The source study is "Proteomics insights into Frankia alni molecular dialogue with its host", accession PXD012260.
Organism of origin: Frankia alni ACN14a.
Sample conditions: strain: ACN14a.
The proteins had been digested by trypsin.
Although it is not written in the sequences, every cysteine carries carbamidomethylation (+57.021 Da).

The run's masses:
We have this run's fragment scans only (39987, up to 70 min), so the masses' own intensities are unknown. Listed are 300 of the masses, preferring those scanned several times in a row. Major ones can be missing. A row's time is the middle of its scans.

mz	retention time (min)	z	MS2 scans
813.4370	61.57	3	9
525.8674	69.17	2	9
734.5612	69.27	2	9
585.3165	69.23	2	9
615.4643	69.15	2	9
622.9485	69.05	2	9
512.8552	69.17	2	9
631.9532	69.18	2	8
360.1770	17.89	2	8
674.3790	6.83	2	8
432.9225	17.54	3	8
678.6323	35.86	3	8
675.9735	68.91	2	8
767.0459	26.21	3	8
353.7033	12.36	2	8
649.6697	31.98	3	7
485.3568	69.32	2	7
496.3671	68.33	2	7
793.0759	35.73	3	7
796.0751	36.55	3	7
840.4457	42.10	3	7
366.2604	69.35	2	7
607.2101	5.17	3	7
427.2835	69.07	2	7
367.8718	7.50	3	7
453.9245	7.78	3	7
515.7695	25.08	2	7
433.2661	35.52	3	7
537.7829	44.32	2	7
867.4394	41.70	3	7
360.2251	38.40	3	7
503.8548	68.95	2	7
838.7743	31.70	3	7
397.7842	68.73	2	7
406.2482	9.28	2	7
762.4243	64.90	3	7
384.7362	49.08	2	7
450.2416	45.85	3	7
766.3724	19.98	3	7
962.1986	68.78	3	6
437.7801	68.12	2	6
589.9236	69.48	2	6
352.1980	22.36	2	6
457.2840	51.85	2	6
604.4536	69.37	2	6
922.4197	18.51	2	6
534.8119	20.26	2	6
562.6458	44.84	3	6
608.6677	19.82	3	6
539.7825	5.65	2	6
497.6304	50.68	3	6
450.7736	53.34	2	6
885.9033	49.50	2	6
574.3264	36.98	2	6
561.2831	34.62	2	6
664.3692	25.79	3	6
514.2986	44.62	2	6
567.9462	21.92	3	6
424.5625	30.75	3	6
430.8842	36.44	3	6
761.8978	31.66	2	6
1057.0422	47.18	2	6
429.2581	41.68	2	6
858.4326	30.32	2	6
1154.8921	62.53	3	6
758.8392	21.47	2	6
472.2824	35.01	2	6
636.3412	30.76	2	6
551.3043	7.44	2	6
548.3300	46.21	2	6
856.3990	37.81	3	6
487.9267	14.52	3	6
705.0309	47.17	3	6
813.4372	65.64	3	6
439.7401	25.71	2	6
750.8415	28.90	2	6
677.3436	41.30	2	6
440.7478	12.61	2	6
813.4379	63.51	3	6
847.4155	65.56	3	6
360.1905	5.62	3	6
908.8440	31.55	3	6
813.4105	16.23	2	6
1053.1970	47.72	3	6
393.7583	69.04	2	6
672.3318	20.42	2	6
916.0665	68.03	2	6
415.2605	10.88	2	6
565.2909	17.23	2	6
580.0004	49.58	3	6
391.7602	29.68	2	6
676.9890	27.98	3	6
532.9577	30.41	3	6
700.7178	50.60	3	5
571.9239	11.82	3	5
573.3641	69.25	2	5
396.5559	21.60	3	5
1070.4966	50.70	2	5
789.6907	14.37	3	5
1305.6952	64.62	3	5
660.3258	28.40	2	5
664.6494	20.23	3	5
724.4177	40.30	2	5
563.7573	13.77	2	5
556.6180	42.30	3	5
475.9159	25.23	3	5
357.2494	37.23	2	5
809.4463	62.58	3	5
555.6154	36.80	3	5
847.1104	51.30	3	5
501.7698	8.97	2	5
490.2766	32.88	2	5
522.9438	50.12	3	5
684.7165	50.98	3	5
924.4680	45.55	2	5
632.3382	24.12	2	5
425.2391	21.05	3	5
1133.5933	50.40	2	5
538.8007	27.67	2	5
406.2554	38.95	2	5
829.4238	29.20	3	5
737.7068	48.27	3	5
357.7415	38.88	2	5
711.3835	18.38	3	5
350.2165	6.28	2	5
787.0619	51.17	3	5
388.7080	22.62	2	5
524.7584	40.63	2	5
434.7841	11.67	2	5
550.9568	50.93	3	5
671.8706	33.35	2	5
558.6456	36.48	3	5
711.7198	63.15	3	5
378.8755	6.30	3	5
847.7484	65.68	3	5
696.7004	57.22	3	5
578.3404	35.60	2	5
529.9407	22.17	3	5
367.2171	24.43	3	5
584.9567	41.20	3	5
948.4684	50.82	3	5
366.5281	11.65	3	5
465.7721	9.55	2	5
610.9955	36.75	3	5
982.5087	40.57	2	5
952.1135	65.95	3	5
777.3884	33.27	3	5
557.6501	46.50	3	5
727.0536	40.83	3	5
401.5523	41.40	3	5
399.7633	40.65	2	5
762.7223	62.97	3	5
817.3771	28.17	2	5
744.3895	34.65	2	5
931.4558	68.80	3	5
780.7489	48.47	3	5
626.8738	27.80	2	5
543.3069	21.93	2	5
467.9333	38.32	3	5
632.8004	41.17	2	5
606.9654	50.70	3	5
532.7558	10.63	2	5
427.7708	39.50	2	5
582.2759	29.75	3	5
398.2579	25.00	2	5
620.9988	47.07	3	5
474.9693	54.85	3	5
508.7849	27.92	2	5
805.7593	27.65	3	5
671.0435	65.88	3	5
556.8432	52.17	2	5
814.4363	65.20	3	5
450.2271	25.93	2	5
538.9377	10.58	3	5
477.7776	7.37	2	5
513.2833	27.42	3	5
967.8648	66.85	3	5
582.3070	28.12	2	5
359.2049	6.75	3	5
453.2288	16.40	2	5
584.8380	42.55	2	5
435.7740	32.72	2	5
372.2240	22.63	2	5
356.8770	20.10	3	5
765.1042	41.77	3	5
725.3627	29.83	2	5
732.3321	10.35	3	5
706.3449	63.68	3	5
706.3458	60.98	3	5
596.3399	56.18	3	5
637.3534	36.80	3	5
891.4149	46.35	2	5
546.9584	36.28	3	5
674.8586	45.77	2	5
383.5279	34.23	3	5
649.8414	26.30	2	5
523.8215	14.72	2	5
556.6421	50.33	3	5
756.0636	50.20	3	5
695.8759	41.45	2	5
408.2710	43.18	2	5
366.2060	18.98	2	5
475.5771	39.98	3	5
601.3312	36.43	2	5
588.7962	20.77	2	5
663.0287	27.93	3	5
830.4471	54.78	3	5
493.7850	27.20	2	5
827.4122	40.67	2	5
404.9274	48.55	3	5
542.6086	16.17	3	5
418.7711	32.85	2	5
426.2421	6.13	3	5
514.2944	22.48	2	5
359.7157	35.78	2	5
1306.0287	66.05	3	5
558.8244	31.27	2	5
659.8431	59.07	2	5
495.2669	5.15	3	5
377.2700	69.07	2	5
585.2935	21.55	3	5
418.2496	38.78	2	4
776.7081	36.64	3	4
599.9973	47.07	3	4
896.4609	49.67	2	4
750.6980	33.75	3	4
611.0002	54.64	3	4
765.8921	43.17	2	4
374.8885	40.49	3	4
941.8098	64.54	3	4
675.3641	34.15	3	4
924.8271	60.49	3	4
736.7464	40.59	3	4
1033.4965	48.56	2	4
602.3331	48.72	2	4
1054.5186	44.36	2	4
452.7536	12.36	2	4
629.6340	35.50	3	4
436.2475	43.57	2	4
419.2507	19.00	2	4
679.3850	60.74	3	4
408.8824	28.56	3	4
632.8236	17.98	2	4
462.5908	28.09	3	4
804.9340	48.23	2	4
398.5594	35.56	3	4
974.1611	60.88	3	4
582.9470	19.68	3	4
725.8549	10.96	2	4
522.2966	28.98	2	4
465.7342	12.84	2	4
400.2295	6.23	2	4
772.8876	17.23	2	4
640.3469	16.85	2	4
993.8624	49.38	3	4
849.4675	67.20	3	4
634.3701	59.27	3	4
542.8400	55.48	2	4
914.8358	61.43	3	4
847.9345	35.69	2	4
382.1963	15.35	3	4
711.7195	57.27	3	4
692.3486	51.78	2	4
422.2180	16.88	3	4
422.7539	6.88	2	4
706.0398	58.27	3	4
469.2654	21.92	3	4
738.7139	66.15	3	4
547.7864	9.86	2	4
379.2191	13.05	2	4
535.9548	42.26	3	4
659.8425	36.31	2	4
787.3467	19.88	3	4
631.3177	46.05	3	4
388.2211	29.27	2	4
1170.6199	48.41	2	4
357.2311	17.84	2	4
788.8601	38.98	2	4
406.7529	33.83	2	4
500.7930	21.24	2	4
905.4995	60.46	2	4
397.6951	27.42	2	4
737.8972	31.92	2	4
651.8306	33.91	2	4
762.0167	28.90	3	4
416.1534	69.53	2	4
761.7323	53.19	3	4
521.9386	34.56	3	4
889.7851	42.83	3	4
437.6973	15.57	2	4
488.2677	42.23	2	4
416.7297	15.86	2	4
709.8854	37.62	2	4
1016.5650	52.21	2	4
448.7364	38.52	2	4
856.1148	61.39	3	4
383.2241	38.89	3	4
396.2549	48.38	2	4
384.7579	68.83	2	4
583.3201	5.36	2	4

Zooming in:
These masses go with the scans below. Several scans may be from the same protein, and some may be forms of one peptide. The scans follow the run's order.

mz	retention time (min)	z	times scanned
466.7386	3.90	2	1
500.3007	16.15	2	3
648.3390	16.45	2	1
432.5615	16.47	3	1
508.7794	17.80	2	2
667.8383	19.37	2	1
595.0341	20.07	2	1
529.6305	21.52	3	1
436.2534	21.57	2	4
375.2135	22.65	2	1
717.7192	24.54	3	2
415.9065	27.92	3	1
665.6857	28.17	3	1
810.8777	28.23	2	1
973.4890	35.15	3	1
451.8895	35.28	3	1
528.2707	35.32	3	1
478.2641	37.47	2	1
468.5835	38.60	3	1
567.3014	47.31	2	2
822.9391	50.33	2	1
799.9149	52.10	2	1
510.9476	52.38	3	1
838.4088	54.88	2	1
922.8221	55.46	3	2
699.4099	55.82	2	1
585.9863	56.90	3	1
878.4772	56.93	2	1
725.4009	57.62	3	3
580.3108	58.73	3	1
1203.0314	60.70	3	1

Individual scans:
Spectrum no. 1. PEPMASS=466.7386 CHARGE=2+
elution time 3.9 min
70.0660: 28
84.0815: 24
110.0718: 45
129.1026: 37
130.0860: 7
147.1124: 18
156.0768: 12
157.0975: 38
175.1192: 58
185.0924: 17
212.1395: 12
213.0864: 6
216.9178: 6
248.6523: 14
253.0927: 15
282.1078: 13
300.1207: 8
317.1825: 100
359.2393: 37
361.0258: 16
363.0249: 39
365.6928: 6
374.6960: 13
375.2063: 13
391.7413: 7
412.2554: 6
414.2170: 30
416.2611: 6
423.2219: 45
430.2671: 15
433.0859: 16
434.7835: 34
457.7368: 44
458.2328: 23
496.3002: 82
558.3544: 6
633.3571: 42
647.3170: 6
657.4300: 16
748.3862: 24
Assignment: SPDHHALR, 0.99
Protein: nitric oxide dioxygenase (hmpA, Q0RFT4)
Peak assignments: y1 (175.12) | y3 (359.24) | y4 (496.30) | y4^2 (248.65) | y5 (633.36) | y5^2 (317.18) | y6 (748.39) | y6^2 (374.70) | y7^2 (423.22) | b2 (185.09) | b3 (300.12) | y6-H2O^2 (365.69) | y7-H2O^2 (414.22) | b3-H2O (282.11) | a2 (157.10) | parent-H2O^2 (457.74) | internal-PD (213.09) | internal-DH (253.09) | Imm-P (70.07) | Imm-H (110.07)

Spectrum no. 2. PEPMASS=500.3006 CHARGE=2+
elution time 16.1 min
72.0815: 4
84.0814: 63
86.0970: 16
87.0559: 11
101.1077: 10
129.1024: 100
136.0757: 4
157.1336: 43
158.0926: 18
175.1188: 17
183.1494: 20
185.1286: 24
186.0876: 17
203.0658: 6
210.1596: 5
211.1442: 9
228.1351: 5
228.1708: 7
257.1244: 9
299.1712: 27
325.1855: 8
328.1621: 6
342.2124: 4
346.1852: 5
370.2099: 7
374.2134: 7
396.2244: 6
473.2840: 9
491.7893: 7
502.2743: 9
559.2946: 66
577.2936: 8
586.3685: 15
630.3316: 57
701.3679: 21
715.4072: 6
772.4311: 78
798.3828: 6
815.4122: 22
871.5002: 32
Assignment: KVGELVAQR, 0.99
Protein: Large ribosomal subunit protein uL18 (rplR, Q0RRQ5)
Peak assignments: y1 (175.12) | y3 (374.21) | y4 (473.28) | y5 (586.37) | y6 (715.41) | y7 (772.43) | y8 (871.50) | b2 (228.17) | y1-NH3 (158.09) | b2-H2O (210.16) | b2-NH3 (211.14) | b4-H2O (396.22) | a1 (101.11) | parent-NH3^2 (491.79) | Imm-V (72.08) | Imm-K-NH3 (84.08) | Imm-L/I (86.10)
Likely also present: ALNAAGGVNGR/2 at m/z 500.27, with b2 (185.13) | b3 (299.17) | y3 (346.19) | b4 (370.21) | y5 (502.27) | y6 (559.29) | y7 (630.33) | y8 (701.37) | y9 (815.41)

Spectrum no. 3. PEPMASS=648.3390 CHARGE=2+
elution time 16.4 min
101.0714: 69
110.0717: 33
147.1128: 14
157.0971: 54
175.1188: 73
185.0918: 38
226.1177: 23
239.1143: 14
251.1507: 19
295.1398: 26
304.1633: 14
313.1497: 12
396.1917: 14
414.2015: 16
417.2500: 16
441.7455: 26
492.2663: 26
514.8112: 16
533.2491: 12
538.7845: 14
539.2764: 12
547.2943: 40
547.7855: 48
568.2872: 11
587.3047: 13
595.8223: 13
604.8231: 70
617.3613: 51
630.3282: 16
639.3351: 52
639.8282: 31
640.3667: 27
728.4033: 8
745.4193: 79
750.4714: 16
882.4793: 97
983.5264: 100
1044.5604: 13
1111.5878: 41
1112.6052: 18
Assignment: SPQTHQSLIER, 0.99
Protein: DUF4287 domain-containing protein (FRAAL6224, Q0RCH7)
Peak assignments: y1 (175.12) | y2 (304.16) | y3 (417.25) | y5 (617.36) | y6 (745.42) | y7 (882.48) | y7^2 (441.75) | y8 (983.53) | y8^2 (492.27) | y9 (1111.59) | y10^2 (604.82) | b2 (185.09) | b3 (313.15) | b4 (414.20) | y9-H2O^2 (547.29) | y9-NH3^2 (547.79) | y10-H2O^2 (595.82) | b3-H2O (295.14) | b4-H2O (396.19) | b5-H2O (533.25) | a2 (157.10) | parent-H2O^2 (639.34) | parent-NH3^2 (639.83) | internal-PQ (226.12) | internal-TH (239.11) | Imm-Q (101.07) | Imm-H (110.07)

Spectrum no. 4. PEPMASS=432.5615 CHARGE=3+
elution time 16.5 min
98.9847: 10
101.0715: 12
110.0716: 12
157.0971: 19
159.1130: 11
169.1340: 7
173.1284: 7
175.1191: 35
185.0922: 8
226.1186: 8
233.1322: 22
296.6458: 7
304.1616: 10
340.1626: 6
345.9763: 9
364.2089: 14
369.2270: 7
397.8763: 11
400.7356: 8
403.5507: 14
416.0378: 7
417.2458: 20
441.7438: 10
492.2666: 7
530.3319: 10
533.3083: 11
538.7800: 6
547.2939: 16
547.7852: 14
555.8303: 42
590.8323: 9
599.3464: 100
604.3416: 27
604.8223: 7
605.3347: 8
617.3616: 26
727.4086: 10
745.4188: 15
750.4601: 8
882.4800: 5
Same neutral mass as scan 3, at another charge and at about the same time. Shared peaks include that scan's y2, y3, y5, y6, y7, y7^2, y8^2 and y10^2.
Assignment: SPQTHQSLIER, 0.99
Protein: DUF4287 domain-containing protein (FRAAL6224, Q0RCH7)
Peak assignments: y1 (175.12) | y2 (304.16) | y3 (417.25) | y4 (530.33) | y5 (617.36) | y6 (745.42) | y7 (882.48) | y7^2 (441.74) | y8^2 (492.27) | y10^2 (604.82) | y10^3 (403.55) | b2 (185.09) | b6^2 (340.16) | y5-H2O (599.35) | y6-H2O (727.41) | y6-H2O^2 (364.21) | y9-H2O^2 (547.29) | y9-NH3^2 (547.79) | a2 (157.10) | internal-PQ (226.12) | Imm-Q (101.07) | Imm-H (110.07)

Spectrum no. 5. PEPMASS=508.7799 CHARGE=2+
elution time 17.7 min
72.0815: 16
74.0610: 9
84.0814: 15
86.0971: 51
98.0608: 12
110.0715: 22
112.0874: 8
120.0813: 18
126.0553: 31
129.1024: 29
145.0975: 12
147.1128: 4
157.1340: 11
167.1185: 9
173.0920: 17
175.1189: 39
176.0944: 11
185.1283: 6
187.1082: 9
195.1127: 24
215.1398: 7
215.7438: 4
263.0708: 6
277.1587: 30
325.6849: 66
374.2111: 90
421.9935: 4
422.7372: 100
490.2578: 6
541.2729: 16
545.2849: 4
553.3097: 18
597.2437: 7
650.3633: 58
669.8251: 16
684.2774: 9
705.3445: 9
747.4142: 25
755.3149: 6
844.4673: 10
Assignment: ATPPPPPSPR, 0.99
Protein: ATP-binding protein (Partial match) (FRAAL0035, Q0RUM1)
Peak assignments: y1 (175.12) | y5 (553.31) | y5^2 (277.16) | y6 (650.36) | y6^2 (325.68) | y7 (747.41) | y7^2 (374.21) | y8 (844.47) | y8^2 (422.74) | b2 (173.09) | a2 (145.10) | internal-PP-CO (167.12) | internal-PP (195.11) | Imm-T (74.06) | Imm-R-NH3 (112.09)

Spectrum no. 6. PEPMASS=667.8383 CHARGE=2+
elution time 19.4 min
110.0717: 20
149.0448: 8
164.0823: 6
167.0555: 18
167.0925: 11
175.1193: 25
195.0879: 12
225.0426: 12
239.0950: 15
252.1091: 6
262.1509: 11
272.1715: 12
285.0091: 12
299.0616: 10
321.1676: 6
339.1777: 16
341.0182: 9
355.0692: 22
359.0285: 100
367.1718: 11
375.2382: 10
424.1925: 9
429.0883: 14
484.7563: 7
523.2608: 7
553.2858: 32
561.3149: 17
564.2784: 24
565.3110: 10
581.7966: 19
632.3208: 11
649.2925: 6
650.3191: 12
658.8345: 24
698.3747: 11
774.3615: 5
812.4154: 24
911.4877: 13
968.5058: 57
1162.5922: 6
Assignment: ATGHGVNHWLSR, 0.99
Protein: DUF4287 domain-containing protein (FRAAL6224, Q0RCH7)
Peak assignments: y1 (175.12) | y2 (262.15) | y3 (375.24) | y4 (561.31) | y5 (698.37) | y6 (812.42) | y7 (911.49) | y8 (968.51) | y8^2 (484.76) | y9^2 (553.29) | y10 (1162.59) | y10^2 (581.80) | y11^2 (632.32) | b4 (367.17) | b5 (424.19) | b6 (523.26) | b8 (774.36) | a4 (339.18) | parent-H2O^2 (658.83) | internal-GH-CO (167.09) | internal-GH (195.09) | internal-NH (252.11) | Imm-H (110.07)

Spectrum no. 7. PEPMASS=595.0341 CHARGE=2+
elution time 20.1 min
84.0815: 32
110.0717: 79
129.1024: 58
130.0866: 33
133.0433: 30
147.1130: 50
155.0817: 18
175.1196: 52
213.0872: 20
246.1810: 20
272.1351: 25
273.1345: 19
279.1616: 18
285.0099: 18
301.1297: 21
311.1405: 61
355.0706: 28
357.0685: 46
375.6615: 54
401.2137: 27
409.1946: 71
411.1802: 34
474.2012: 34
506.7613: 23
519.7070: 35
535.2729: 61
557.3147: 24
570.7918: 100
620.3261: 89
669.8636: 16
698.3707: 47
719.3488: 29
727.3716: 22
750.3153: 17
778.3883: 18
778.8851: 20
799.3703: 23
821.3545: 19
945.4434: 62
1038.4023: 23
Assignment: no reliable match

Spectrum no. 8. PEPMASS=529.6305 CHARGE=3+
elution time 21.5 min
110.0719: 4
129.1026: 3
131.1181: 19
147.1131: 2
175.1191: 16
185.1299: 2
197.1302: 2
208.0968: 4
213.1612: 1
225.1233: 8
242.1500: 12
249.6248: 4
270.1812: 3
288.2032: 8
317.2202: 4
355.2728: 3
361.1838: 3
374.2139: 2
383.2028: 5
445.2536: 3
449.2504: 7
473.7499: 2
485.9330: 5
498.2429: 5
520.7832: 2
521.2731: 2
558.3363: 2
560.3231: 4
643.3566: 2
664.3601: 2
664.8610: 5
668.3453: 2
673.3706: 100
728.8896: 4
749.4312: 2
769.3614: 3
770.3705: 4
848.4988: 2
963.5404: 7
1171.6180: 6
Assignment: LQPERPVVAVHADR, 0.99
Protein: nitric oxide dioxygenase (hmpA, Q0RFT4)
Peak assignments: y1 (175.12) | y3 (361.18) | y4 (498.24) | y4^2 (249.62) | y6 (668.35) | y9 (963.54) | y10^2 (560.32) | y12^2 (673.37) | y12^3 (449.25) | b2 (242.15) | y12-H2O^2 (664.36) | y12-NH3^2 (664.86) | y13-NH3^2 (728.89) | b2-NH3 (225.12) | internal-PV (197.13) | internal-VVA (270.18) | internal-PER (383.20) | Imm-H (110.07)

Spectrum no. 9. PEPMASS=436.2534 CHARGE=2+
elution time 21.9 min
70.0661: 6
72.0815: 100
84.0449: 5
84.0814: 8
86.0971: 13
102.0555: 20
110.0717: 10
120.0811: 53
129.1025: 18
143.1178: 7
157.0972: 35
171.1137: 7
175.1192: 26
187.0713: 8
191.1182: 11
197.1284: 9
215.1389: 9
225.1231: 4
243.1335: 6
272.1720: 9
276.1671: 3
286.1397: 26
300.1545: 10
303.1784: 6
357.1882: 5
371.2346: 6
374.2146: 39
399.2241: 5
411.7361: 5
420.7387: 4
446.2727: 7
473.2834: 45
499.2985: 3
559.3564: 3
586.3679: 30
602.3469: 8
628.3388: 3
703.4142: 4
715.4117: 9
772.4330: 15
Relative to scan 2, the neutral mass is about 128.09 Da lighter. Shared peaks include scan 2's y1, y3, y4, y5, y6 and y7.
Assignment: VGELVAQR, 0.99
Protein: Large ribosomal subunit protein uL18 (rplR, Q0RRQ5)
Peak assignments: y1 (175.12) | y2 (303.18) | y3 (374.21) | y4 (473.28) | y5 (586.37) | y6 (715.41) | y7 (772.43) | b2 (157.10) | b3 (286.14) | b4 (399.22) | y3-NH3 (357.19) | a2 (129.10) | internal-VA-CO (143.12) | internal-VA (171.11) | internal-GE (187.07) | internal-EL-CO (215.14) | internal-EL-H2O (225.12) | internal-EL (243.13) | internal-GEL (300.15) | Imm-V (72.08) | Imm-E-H2O (84.04) | Imm-L/I (86.10) | Imm-E (102.06)

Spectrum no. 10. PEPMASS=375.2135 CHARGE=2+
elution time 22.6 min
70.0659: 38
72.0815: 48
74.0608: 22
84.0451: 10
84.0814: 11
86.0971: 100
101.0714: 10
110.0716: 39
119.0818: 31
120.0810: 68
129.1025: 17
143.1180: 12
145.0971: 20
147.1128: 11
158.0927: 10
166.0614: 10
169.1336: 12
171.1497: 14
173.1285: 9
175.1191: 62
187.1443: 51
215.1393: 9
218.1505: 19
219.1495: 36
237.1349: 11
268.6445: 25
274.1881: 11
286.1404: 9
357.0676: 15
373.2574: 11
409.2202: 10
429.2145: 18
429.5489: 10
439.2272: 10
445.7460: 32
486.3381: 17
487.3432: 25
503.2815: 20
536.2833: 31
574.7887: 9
Assignment: FVAVDAK, 0.90
Protein: Acyl-CoA hydratase (FRAAL0884, Q0RSB3)
Peak assignments: y1 (147.11) | y2 (218.15) | y5 (503.28) | y1-H2O (129.10) | a2 (219.15) | internal-AVD (286.14) | Imm-V (72.08) | Imm-K-NH3 (84.08) | Imm-F (120.08)

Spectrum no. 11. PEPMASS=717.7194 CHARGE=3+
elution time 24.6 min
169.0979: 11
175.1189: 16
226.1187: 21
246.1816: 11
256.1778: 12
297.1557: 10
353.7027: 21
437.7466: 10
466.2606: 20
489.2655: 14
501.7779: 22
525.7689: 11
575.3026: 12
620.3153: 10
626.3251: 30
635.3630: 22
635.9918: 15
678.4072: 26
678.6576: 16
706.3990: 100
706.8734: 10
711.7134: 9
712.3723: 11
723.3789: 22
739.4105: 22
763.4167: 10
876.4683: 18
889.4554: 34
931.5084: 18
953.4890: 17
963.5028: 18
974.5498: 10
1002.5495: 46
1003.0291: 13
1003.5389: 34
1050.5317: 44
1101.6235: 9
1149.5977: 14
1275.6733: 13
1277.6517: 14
Assignment: RVPGPAGAPAGAVSSHLHDQVK, 0.99
Protein: nitric oxide dioxygenase (hmpA, Q0RFT4)
Peak assignments: y2 (246.18) | y4 (489.27) | y5 (626.33) | y6 (739.41) | y7 (876.47) | y8 (963.50) | y9 (1050.53) | y9^2 (525.77) | y10 (1149.60) | y10^2 (575.30) | y12 (1277.65) | y14^2 (723.38) | b2 (256.18) | b7 (635.36) | b8 (706.40) | b8^2 (353.70) | b10^2 (437.75) | b11 (931.51) | b11^2 (466.26) | b12 (1002.55) | b12^2 (501.78) | b13 (1101.62) | b15 (1275.67) | b16^2 (706.87) | b17^2 (763.42) | b19^2 (889.46) | b20^2 (953.49) | b21^2 (1003.03) | a8 (678.41) | a12 (974.55) | parent-H2O^3 (711.71) | internal-PA (169.10) | internal-GPA (226.12) | internal-PAGA (297.16)

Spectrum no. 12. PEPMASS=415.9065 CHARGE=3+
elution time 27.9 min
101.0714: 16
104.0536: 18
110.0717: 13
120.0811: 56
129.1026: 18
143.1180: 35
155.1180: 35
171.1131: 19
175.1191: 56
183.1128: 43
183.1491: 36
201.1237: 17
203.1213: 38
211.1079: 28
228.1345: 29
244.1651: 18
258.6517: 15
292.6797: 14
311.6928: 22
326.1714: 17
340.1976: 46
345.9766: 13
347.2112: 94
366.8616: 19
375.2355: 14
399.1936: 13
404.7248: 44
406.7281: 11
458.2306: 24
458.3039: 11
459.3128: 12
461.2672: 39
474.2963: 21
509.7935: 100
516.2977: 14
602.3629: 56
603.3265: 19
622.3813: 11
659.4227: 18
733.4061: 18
Assignment: LNPLDAPPRPR, 0.99
Protein: ATP-binding protein (Partial match) (FRAAL0035, Q0RUM1)
Peak assignments: y1 (175.12) | y5 (622.38) | y5^2 (311.69) | y6^2 (347.21) | y7^2 (404.72) | y8^2 (461.27) | y9^2 (509.79) | y9^3 (340.20) | b2 (228.13) | b2-NH3 (211.11) | internal-PLD (326.17)

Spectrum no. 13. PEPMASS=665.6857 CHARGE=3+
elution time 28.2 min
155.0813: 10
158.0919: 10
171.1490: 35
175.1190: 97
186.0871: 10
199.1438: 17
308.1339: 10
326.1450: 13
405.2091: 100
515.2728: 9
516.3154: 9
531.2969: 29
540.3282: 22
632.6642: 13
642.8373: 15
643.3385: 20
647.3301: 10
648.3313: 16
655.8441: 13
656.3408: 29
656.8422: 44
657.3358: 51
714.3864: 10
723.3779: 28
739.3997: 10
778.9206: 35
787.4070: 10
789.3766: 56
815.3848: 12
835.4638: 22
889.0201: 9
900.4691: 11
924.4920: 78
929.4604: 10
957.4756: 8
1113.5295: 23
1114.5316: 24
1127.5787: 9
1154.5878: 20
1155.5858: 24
Assignment: VPGPAGAPAGAVSSHLHDQVK, 0.60
Protein: nitric oxide dioxygenase (hmpA, Q0RFT4), if the peptide is right
Peak assignments: y6 (739.40) | y14^2 (723.38) | y16^2 (787.41) | y20^3 (632.66) | y14-H2O^2 (714.39)

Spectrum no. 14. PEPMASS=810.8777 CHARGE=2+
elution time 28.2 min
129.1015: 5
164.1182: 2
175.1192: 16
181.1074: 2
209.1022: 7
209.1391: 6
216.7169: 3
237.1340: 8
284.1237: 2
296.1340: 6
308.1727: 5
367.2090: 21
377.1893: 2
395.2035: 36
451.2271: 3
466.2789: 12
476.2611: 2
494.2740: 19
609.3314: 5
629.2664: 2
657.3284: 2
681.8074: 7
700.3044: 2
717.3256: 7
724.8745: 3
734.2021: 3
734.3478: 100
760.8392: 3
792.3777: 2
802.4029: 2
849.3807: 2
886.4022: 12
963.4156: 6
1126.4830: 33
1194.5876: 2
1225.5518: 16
Assignment: VSAHVYNDPGEFER via the M+1 peak, 0.99
Protein: Probable hercynylcysteine sulfoxide lyase (egtE, Q0RH62)
Peak assignments: y1 (175.12) | y3 (451.23) | y6 (734.35) | y7 (849.38) | y8 (963.42) | y9 (1126.48) | y10 (1225.55) | y11^2 (681.81) | y12^2 (717.33) | y13^2 (760.84) | b4 (395.20) | b5 (494.27) | b6 (657.33) | b8 (886.40) | b4-H2O (377.19) | b5-H2O (476.26) | a4 (367.21) | a5 (466.28) | internal-AH-CO (181.11) | internal-AH (209.10) | internal-HV-CO (209.14) | internal-HV (237.13) | internal-PGE (284.12) | internal-SAH (296.13) | internal-AHV (308.17)

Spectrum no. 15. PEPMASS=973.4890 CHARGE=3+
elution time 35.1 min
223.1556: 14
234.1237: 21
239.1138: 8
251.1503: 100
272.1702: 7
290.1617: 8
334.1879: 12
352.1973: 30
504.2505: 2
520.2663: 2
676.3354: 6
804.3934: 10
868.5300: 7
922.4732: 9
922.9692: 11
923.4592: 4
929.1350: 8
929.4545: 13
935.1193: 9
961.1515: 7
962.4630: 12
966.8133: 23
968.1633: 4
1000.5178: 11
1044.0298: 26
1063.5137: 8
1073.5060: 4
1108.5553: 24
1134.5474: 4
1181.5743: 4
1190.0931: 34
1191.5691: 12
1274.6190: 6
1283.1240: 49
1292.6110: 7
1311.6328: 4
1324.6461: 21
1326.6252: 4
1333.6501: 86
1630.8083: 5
Assignment: LHTWYESGVGRPAGIGTATGTGATAGAGGSR via the M+2 peak, 0.99
Protein: nitric oxide dioxygenase (hmpA, Q0RFT4)
Peak assignments: y6 (504.25) | y8 (676.34) | y10 (804.39) | y12 (962.46) | y13 (1063.51) | y14 (1134.55) | y16 (1292.61) | y20 (1630.81) | y22^2 (922.47) | y24^2 (1000.52) | y25^2 (1044.03) | y26^2 (1108.56) | y27^2 (1190.09) | y28^2 (1283.12) | y29^2 (1333.65) | y30^3 (935.12) | b2 (251.15) | b3 (352.20) | b9 (1073.51) | y16-H2O (1274.62) | y27-NH3^2 (1181.57) | y29-H2O^2 (1324.65) | b3-H2O (334.19) | b4-H2O (520.27) | a2 (223.16) | parent-H2O^3 (966.81) | internal-HT (239.11) | y22^2 iso1 (922.97)

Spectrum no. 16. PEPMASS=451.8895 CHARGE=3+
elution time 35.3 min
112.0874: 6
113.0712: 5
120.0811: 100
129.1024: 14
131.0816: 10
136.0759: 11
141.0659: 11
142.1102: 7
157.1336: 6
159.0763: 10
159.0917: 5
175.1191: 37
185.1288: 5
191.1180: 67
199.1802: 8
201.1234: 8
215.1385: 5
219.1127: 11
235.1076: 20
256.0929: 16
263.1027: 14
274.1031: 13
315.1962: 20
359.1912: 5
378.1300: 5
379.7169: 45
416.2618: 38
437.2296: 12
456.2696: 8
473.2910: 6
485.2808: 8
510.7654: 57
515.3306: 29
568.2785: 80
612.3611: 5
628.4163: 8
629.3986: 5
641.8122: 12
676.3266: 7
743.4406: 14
Assignment: AFDFDEGVAARR, 0.99
Protein: Acyl-CoA hydratase (FRAAL0884, Q0RSB3)
Peak assignments: y1 (175.12) | y4 (473.29) | y6^2 (315.20) | y7^2 (379.72) | y8^2 (437.23) | y9^2 (510.77) | y10^2 (568.28) | y11^2 (641.81) | b2 (219.11) | y4-NH3 (456.27) | y6-NH3 (612.36) | a2 (191.12) | internal-FD-CO (235.11) | internal-FD (263.10) | internal-DFD (378.13) | Imm-R-NH3 (112.09) | Imm-F (120.08)

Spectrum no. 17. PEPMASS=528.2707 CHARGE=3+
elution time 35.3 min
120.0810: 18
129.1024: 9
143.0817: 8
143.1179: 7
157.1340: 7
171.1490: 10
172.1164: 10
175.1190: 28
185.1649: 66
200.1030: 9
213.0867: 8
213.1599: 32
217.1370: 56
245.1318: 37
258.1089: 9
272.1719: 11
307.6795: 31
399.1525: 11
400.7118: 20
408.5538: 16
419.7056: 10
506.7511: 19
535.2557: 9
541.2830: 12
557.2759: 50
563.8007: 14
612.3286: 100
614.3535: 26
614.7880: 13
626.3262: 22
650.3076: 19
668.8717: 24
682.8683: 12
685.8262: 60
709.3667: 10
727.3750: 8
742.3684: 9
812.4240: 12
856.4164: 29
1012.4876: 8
Assignment: VLAADTPDADWRPR, 0.99
Protein: TetR-family transcriptional regulator (FRAAL2453, Q0RMZ4)
Peak assignments: y1 (175.12) | y2 (272.17) | y4 (614.35) | y4^2 (307.68) | y6^2 (400.71) | y8 (1012.49) | y8^2 (506.75) | y9^2 (557.28) | y10^2 (614.79) | y11^2 (650.31) | y12^2 (685.83) | y13^2 (742.37) | b2 (213.16) | a2 (185.16) | internal-AA (143.08) | internal-PD (213.09) | internal-AAD (258.11) | internal-PDAD (399.15)

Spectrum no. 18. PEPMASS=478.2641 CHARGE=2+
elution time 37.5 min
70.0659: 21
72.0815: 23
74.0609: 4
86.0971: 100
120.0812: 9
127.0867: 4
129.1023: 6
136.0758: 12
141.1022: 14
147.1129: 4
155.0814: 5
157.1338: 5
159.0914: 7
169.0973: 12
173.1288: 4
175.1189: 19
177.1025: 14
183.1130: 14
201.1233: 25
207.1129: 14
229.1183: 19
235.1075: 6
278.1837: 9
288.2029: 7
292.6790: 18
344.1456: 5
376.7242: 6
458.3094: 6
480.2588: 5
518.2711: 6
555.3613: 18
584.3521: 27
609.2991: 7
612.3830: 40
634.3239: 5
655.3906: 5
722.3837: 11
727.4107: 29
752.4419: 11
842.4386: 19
Assignment: LDDGPGLLR, 0.99
Protein: DUF4287 domain-containing protein (FRAAL6224, Q0RCH7)
Peak assignments: y1 (175.12) | y2 (288.20) | y4 (458.31) | y5 (555.36) | y5^2 (278.18) | y6 (612.38) | y7 (727.41) | y8 (842.44) | b2 (229.12) | b3 (344.15) | a2 (201.12) | internal-GP-CO (127.09) | internal-GP (155.08) | Imm-P (70.07) | Imm-L/I (86.10)

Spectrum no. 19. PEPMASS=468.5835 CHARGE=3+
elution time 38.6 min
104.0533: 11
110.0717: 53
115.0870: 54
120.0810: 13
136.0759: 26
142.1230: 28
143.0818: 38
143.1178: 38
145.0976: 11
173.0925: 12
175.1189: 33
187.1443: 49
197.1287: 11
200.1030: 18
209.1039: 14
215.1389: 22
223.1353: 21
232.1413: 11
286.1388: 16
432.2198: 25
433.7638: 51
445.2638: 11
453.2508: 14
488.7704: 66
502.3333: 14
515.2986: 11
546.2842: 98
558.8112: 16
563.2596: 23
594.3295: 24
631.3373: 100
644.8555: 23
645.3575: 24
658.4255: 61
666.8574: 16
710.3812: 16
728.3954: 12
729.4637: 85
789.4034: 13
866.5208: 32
Assignment: AAGIDAVVFDRGGR, 0.99
Protein: Large ribosomal subunit protein uL18 (rplR, Q0RRQ5)
Peak assignments: y1 (175.12) | y2 (232.14) | y4 (445.26) | y4^2 (223.14) | y8^2 (453.25) | y9^2 (488.77) | y10^2 (546.28) | y12^2 (631.34) | y13^2 (666.86) | b2 (143.08) | b3 (200.10) | y7-NH3 (789.40) | a2 (115.09) | internal-GID (286.14) | Imm-F (120.08)
Likely also present: ITASYHAGVLTLR/3 at m/z 467.93, with b2 (215.14) | y4 (502.33) | y6 (658.43) | y7 (729.46) | y8 (866.52)

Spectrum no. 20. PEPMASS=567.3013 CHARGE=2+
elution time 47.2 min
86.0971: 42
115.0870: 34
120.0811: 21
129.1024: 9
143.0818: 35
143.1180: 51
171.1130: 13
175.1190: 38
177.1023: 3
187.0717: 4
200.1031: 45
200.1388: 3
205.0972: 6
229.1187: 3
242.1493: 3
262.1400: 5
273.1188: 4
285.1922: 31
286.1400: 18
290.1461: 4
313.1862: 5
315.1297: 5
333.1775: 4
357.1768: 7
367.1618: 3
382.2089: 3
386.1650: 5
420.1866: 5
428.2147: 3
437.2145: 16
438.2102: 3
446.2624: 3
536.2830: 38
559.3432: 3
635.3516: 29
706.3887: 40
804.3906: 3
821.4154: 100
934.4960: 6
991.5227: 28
Relative to scan 19, the neutral mass is about 270.14 Da lighter. Shared peaks include scan 19's b2, b3 and y1.
Assignment: AAGIDAVVFDR, 0.99
Protein: Large ribosomal subunit protein uL18 (rplR, Q0RRQ5)
Peak assignments: y1 (175.12) | y2 (290.15) | y3 (437.21) | y4 (536.28) | y5 (635.35) | y6 (706.39) | y7 (821.42) | y8 (934.50) | y9 (991.52) | b2 (143.08) | b3 (200.10) | b4 (313.19) | b5 (428.21) | y2-NH3 (273.12) | y3-NH3 (420.19) | y7-NH3 (804.39) | a2 (115.09) | a4 (285.19) | internal-GI-CO (143.12) | internal-GI (171.11) | internal-DA (187.07) | internal-ID (229.12) | internal-AGI (242.15) | internal-GID (286.14) | internal-AGID (357.18) | Imm-L/I (86.10) | Imm-F (120.08)

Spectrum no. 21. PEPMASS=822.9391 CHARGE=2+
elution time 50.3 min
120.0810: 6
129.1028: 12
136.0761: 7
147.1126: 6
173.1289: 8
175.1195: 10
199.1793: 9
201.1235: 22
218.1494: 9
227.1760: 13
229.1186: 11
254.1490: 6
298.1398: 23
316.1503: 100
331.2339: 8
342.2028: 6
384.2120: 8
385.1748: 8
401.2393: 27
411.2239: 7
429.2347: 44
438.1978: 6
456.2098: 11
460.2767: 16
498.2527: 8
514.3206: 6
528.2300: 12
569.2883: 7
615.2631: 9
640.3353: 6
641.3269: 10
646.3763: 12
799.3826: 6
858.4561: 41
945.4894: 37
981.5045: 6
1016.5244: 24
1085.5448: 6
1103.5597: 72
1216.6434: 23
Assignment: ISDLLSASPDSVEIAK, 0.99
Protein: ATP-binding protein (Partial match) (FRAAL0035, Q0RUM1)
Peak assignments: y1 (147.11) | y2 (218.15) | y3 (331.23) | y4 (460.28) | y6 (646.38) | y8 (858.46) | y9 (945.49) | y10 (1016.52) | y11 (1103.56) | y12 (1216.64) | b2 (201.12) | b3 (316.15) | b4 (429.23) | y1-H2O (129.10) | y11-H2O (1085.54) | b3-H2O (298.14) | b4-H2O (411.22) | a2 (173.13) | a4 (401.24) | internal-LL-CO (199.18) | internal-LL (227.18) | internal-DL (229.12) | internal-DLL (342.20) | internal-PDSVE (528.23)

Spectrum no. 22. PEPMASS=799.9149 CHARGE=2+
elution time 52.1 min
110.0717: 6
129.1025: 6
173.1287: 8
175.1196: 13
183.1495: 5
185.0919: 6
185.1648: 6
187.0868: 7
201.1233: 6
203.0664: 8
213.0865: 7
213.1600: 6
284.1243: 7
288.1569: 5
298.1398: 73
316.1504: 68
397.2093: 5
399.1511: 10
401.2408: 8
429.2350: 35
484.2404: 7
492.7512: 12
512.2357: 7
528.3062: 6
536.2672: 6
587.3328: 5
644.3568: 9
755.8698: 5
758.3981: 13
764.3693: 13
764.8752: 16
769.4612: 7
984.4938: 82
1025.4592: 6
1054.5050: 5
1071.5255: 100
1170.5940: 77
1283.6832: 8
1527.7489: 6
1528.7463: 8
Assignment: DSLIVSPENGPAMIR, 0.99
Protein: Acyl-CoA hydratase (FRAAL0884, Q0RSB3)
Peak assignments: y1 (175.12) | y5 (587.33) | y6 (644.36) | y7 (758.40) | y9 (984.49) | y9^2 (492.75) | y10 (1071.53) | y10^2 (536.27) | y11 (1170.59) | y12 (1283.68) | b2 (203.07) | b3 (316.15) | b4 (429.24) | b5 (528.31) | y9-NH3^2 (484.24) | y10-NH3 (1054.51) | b3-H2O (298.14) | a3 (288.16) | a4 (401.24) | internal-SL-CO (173.13) | internal-SP (185.09) | internal-IV-CO (185.16) | internal-SL (201.12) | internal-IV (213.16)

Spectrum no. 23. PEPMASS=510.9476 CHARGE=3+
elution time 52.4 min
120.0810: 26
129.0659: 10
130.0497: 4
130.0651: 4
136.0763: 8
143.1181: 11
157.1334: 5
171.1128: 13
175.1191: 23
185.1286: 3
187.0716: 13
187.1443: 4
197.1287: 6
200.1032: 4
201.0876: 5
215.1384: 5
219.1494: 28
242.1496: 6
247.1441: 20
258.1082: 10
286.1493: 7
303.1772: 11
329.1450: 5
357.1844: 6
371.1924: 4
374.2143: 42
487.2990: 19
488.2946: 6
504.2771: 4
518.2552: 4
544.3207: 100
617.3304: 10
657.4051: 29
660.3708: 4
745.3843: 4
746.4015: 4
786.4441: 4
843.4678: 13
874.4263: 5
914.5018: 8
Assignment: VFLGAEAGELGLAQR, 0.99
Protein: Acyl-CoA hydratase (FRAAL0884, Q0RSB3)
Peak assignments: y1 (175.12) | y2 (303.18) | y3 (374.21) | y4 (487.30) | y5 (544.32) | y6 (657.41) | y7 (786.44) | y8 (843.47) | y9 (914.50) | b2 (247.14) | b6 (617.33) | b8 (745.38) | b9 (874.43) | y2-NH3 (286.15) | y3-NH3 (357.18) | a2 (219.15) | internal-GA (129.07) | internal-LG-CO (143.12) | internal-LA-CO (157.13) | internal-LG (171.11) | internal-LA (185.13) | internal-GE (187.07) | internal-AQ (200.10) | internal-AE (201.09) | internal-LGA (242.15) | internal-GAE (258.11) | internal-GAEA (329.15) | internal-LGAE (371.19) | Imm-F (120.08)

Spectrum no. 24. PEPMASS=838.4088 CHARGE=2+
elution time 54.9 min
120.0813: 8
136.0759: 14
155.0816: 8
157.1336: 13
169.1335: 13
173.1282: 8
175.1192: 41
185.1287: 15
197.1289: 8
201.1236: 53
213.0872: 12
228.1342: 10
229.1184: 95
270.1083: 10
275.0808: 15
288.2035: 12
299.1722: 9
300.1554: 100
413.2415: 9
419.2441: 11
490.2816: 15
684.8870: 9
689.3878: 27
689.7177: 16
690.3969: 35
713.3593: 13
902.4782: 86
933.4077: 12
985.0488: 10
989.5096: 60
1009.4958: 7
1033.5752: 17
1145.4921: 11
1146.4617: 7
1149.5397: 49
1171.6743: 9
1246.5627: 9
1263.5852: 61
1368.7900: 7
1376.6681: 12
Assignment: DLALNCSPDSLAMIR, 0.99
Protein: Acyl-CoA hydratase (FRAAL0884, Q0RSB3)
Peak assignments: y1 (175.12) | y2 (288.20) | y3 (419.24) | y4 (490.28) | y6 (690.40) | y8 (902.48) | y9 (989.51) | y10 (1149.54) | y11 (1263.59) | y12 (1376.67) | b2 (229.12) | b3 (300.16) | b4 (413.24) | y11-NH3 (1246.56) | a2 (201.12) | internal-LA-CO (157.13) | internal-LA (185.13) | internal-PD (213.09) | internal-LN (228.13) | internal-NC (275.08) | internal-ALN (299.17)

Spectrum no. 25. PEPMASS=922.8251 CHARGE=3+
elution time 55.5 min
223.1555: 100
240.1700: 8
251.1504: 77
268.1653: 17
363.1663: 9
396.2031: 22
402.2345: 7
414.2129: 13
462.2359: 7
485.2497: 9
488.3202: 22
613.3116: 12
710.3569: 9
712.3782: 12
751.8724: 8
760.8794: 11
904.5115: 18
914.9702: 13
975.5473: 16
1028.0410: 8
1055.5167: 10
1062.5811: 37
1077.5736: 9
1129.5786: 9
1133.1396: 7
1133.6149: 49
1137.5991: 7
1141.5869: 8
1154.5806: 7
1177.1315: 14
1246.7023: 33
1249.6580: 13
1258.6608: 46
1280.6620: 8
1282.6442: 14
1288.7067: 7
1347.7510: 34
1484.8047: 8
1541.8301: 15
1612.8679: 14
Assignment: HIYAQVIDDVAGHTLASASTLDVTLR, 0.90
Protein: Large ribosomal subunit protein uL18 (rplR, Q0RRQ5)
Peak assignments: y4 (488.32) | y8 (904.51) | y9 (975.55) | y10 (1062.58) | y11 (1133.61) | y12 (1246.70) | y13 (1347.75) | y14 (1484.80) | y15 (1541.83) | y16 (1612.87) | y20^2 (1028.04) | y21^2 (1077.57) | y23^2 (1177.13) | y24^2 (1258.66) | b2 (251.15) | b3 (414.21) | b4 (485.25) | b5 (613.31) | b6 (712.38) | b9 (1055.52) | b10 (1154.58) | b12 (1282.64) | b13^2 (710.36) | b14^2 (760.88) | y24-H2O^2 (1249.66) | b3-H2O (396.20) | b8-NH3^2 (462.24) | b14-H2O^2 (751.87) | a2 (223.16) | internal-YAQ (363.17)

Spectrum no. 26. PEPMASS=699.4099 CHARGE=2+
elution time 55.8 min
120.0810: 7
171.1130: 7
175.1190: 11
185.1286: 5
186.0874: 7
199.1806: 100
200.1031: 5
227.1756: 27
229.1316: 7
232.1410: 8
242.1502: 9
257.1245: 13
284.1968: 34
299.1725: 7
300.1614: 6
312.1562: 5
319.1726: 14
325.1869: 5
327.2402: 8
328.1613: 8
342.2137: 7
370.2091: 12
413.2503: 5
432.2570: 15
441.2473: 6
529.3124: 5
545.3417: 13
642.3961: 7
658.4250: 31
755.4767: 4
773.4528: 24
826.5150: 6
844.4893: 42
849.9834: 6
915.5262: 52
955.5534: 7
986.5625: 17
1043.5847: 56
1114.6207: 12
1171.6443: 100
Assignment: LIGAGAAADLLLSGR, 0.99
Protein: Acyl-CoA hydratase (FRAAL0884, Q0RSB3)
Peak assignments: y1 (175.12) | y2 (232.14) | y3 (319.17) | y4 (432.26) | y5 (545.34) | y6 (658.43) | y7 (773.45) | y8 (844.49) | y9 (915.53) | y10 (986.56) | y11 (1043.58) | y12 (1114.62) | y13 (1171.64) | b2 (227.18) | b3 (284.20) | a2 (199.18) | internal-IG (171.11) | internal-GAG (186.09) | internal-AGA (200.10) | internal-IGA (242.15) | internal-GAGA (257.12) | internal-IGAG (299.17)
Likely also present: ISELEAILASPVR/2 at m/z 699.40, with y5 (529.31) | y6 (642.40) | y7 (755.48) | y8 (826.52) | y9 (955.55)

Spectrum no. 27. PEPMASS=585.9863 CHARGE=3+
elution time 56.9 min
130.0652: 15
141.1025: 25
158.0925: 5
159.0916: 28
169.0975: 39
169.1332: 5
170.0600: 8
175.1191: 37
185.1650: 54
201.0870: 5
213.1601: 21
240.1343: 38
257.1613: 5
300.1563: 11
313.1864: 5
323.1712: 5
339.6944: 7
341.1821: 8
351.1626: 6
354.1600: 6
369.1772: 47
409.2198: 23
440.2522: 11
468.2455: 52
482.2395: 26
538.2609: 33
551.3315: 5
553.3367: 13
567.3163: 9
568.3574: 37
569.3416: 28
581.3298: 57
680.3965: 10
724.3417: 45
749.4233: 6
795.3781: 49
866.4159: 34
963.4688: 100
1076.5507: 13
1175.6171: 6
Assignment: VLPAAEVLPAAWEYAR, 0.99
Protein: Acyl-CoA hydratase (FRAAL0884, Q0RSB3)
Peak assignments: y1 (175.12) | y3 (409.22) | y4 (538.26) | y5 (724.34) | y6 (795.38) | y7 (866.42) | y8 (963.47) | y8^2 (482.24) | y9 (1076.55) | y10 (1175.62) | b2 (213.16) | b6 (581.33) | b7 (680.40) | y1-NH3 (158.09) | y5-NH3^2 (354.16) | a2 (185.17) | a6 (553.34) | internal-PA-CO (141.10) | internal-PA (169.10) | internal-AE (201.09) | internal-PAA (240.13) | internal-AEV (300.16) | internal-PAAE (369.18) | internal-PAAEV (468.25) | Imm-W (159.09)

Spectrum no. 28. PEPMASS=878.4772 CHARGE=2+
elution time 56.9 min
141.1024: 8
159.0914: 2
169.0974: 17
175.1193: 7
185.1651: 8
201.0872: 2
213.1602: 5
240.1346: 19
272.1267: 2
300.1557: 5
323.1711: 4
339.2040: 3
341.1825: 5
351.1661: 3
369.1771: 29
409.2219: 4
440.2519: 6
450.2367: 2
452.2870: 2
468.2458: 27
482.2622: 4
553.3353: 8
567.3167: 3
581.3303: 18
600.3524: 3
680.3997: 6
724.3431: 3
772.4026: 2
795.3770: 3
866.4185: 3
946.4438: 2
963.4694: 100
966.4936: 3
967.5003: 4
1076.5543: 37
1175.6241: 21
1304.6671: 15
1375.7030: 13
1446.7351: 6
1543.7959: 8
The same neutral mass as scan 27, at another charge and at about the same time. The peaks in common include scan 27's y1, y3, y5, y6, y7, y8, y9 and y10.
Assignment: VLPAAEVLPAAWEYAR, 0.99
Protein: Acyl-CoA hydratase (FRAAL0884, Q0RSB3)
Peak assignments: y1 (175.12) | y3 (409.22) | y5 (724.34) | y6 (795.38) | y7 (866.42) | y8 (963.47) | y9 (1076.55) | y10 (1175.62) | y11 (1304.67) | y12 (1375.70) | y13 (1446.74) | y14 (1543.80) | y14^2 (772.40) | b2 (213.16) | b5 (452.29) | b6 (581.33) | b7 (680.40) | y8-NH3 (946.44) | a2 (185.17) | a6 (553.34) | internal-PA-CO (141.10) | internal-PA (169.10) | internal-AE (201.09) | internal-PAA (240.13) | internal-AAE (272.13) | internal-AEV (300.16) | internal-PAAE (369.18) | internal-PAAEV (468.25) | Imm-W (159.09)

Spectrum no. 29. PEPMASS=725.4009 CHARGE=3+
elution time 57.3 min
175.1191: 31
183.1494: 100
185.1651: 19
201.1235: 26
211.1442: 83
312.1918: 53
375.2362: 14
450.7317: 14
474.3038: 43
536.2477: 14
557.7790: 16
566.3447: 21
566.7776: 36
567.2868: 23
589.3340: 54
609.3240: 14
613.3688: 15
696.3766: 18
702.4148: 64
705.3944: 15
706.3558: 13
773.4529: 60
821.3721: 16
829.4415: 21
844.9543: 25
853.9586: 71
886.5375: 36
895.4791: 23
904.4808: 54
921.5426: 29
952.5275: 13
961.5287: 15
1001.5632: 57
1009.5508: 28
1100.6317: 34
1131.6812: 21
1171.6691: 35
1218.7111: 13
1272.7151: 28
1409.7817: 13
Assignment: GVPLTPAEHTAVDLALDVVTR, 0.99
Protein: ATP-binding protein (Partial match) (FRAAL0035, Q0RUM1)
Peak assignments: y1 (175.12) | y3 (375.24) | y4 (474.30) | y5 (589.33) | y6 (702.41) | y7 (773.45) | y8 (886.54) | y9 (1001.56) | y10 (1100.63) | y11 (1171.67) | y12 (1272.72) | y13 (1409.78) | y13^2 (705.39) | y16^2 (853.96) | y17^2 (904.48) | y19^2 (1009.55) | y16-H2O^2 (844.95) | y17-H2O^2 (895.48) | internal-PL-CO (183.15) | internal-VT (201.12) | internal-PL (211.14) | internal-PLT (312.19) | internal-PAEHT (536.25) | internal-PLTPAE (609.32)

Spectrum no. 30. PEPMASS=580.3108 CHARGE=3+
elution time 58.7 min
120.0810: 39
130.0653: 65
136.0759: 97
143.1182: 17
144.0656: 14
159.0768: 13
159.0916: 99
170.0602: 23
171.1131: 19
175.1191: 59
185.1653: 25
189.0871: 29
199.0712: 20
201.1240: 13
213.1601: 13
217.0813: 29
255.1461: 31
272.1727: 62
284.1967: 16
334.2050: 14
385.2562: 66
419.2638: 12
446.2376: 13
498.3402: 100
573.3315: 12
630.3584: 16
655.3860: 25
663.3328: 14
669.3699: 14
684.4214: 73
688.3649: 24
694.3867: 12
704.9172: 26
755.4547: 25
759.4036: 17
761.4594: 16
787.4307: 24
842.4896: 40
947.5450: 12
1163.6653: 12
Assignment: LGLYSEYASAWLLPR, 0.99
Protein: Acyl-CoA hydratase (FRAAL0884, Q0RSB3)
Peak assignments: y1 (175.12) | y2 (272.17) | y3 (385.26) | y4 (498.34) | y5 (684.42) | y6 (755.45) | y7 (842.49) | b2 (171.11) | b3 (284.20) | b6 (663.33) | y2-NH3 (255.15) | a2 (143.12) | internal-AS (159.08) | internal-SE-CO (189.09) | internal-SE-H2O (199.07) | internal-SE (217.08) | Imm-Y (136.08) | Imm-W (159.09)

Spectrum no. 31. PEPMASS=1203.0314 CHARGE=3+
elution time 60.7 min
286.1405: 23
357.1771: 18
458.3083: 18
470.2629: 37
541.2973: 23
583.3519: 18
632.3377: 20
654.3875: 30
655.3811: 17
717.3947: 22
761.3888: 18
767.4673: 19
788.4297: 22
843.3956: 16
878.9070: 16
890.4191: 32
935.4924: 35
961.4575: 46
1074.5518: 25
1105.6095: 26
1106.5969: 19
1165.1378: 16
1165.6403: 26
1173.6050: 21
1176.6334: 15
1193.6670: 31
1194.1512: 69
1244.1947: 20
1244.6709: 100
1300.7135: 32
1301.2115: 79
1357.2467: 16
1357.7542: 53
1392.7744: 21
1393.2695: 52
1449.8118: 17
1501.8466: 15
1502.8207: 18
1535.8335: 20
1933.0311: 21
Assignment: unidentified

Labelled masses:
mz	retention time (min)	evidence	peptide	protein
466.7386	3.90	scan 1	SPDHHALR	hmpA
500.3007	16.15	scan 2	KVGELVAQR	rplR
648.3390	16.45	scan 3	SPQTHQSLIER	DUF4287 domain-containing protein (Q0RCH7)
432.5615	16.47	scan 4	SPQTHQSLIER	DUF4287 domain-containing protein (Q0RCH7)
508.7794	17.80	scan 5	ATPPPPPSPR	ATP-binding protein (Partial match) (Q0RUM1)
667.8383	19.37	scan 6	ATGHGVNHWLSR	DUF4287 domain-containing protein (Q0RCH7)
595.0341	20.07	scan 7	unknown	-
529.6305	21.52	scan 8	LQPERPVVAVHADR	hmpA
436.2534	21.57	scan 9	VGELVAQR	rplR
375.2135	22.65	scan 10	FVAVDAK	Acyl-CoA hydratase (Q0RSB3)
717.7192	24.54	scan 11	RVPGPAGAPAGAVSSHLHDQVK	hmpA
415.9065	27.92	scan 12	LNPLDAPPRPR	ATP-binding protein (Partial match) (Q0RUM1)
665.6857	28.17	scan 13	VPGPAGAPAGAVSSHLHDQVK (uncertain)	hmpA, if the peptide is right
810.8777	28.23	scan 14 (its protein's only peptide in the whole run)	VSAHVYNDPGEFER via the M+1 peak	egtE (rests on one peptide)
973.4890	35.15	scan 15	LHTWYESGVGRPAGIGTATGTGATAGAGGSR via the M+2 peak	hmpA
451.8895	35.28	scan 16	AFDFDEGVAARR	Acyl-CoA hydratase (Q0RSB3)
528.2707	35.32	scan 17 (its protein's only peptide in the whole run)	VLAADTPDADWRPR	TetR-family transcriptional regulator (Q0RMZ4) (rests on one peptide)
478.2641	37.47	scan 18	LDDGPGLLR	DUF4287 domain-containing protein (Q0RCH7)
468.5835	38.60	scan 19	AAGIDAVVFDRGGR	rplR
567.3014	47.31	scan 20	AAGIDAVVFDR	rplR
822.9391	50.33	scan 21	ISDLLSASPDSVEIAK	ATP-binding protein (Partial match) (Q0RUM1)
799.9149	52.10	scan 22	DSLIVSPENGPAMIR	Acyl-CoA hydratase (Q0RSB3)
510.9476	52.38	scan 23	VFLGAEAGELGLAQR	Acyl-CoA hydratase (Q0RSB3)
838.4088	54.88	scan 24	DLALNCSPDSLAMIR	Acyl-CoA hydratase (Q0RSB3)
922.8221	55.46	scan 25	HIYAQVIDDVAGHTLASASTLDVTLR	rplR
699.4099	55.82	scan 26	LIGAGAAADLLLSGR	Acyl-CoA hydratase (Q0RSB3)
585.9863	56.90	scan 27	VLPAAEVLPAAWEYAR	Acyl-CoA hydratase (Q0RSB3)
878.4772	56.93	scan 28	VLPAAEVLPAAWEYAR	Acyl-CoA hydratase (Q0RSB3)
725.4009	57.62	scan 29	GVPLTPAEHTAVDLALDVVTR	ATP-binding protein (Partial match) (Q0RUM1)
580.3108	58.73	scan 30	LGLYSEYASAWLLPR	Acyl-CoA hydratase (Q0RSB3)
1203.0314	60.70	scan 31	unknown	-

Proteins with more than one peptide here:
- Scans 1, 8, 11 and 15: 4 peptides of nitric oxide dioxygenase (hmpA, Q0RFT4). These scans cover residues 254-275, 320-341 and 356-386 of its 449 residues. Scan 13 may belong here too.
- Scans 2, 9, 19, 20 and 25: 5 peptides of Large ribosomal subunit protein uL18 (rplR, Q0RRQ5). These scans cover residues 18-43, 55-63 and 66-79 of its 99 residues.
- Scans 3, 4, 6 and 18: 3 peptides of DUF4287 domain-containing protein (FRAAL6224, Q0RCH7). These scans cover residues 6-16 and 20-40 of its 75 residues.
- Scans 5, 12, 21 and 29: 4 peptides of ATP-binding protein (Partial match) (FRAAL0035, Q0RUM1). These scans cover residues 131-140, 304-314, 342-362 and 518-533 of its 674 residues.
- Scans 10, 16, 22, 23, 24, 26, 27, 28 and 30: 8 peptides of Acyl-CoA hydratase (FRAAL0884, Q0RSB3). These scans cover residues 87-101, 130-136, 144-219 and 247-258 of its 279 residues.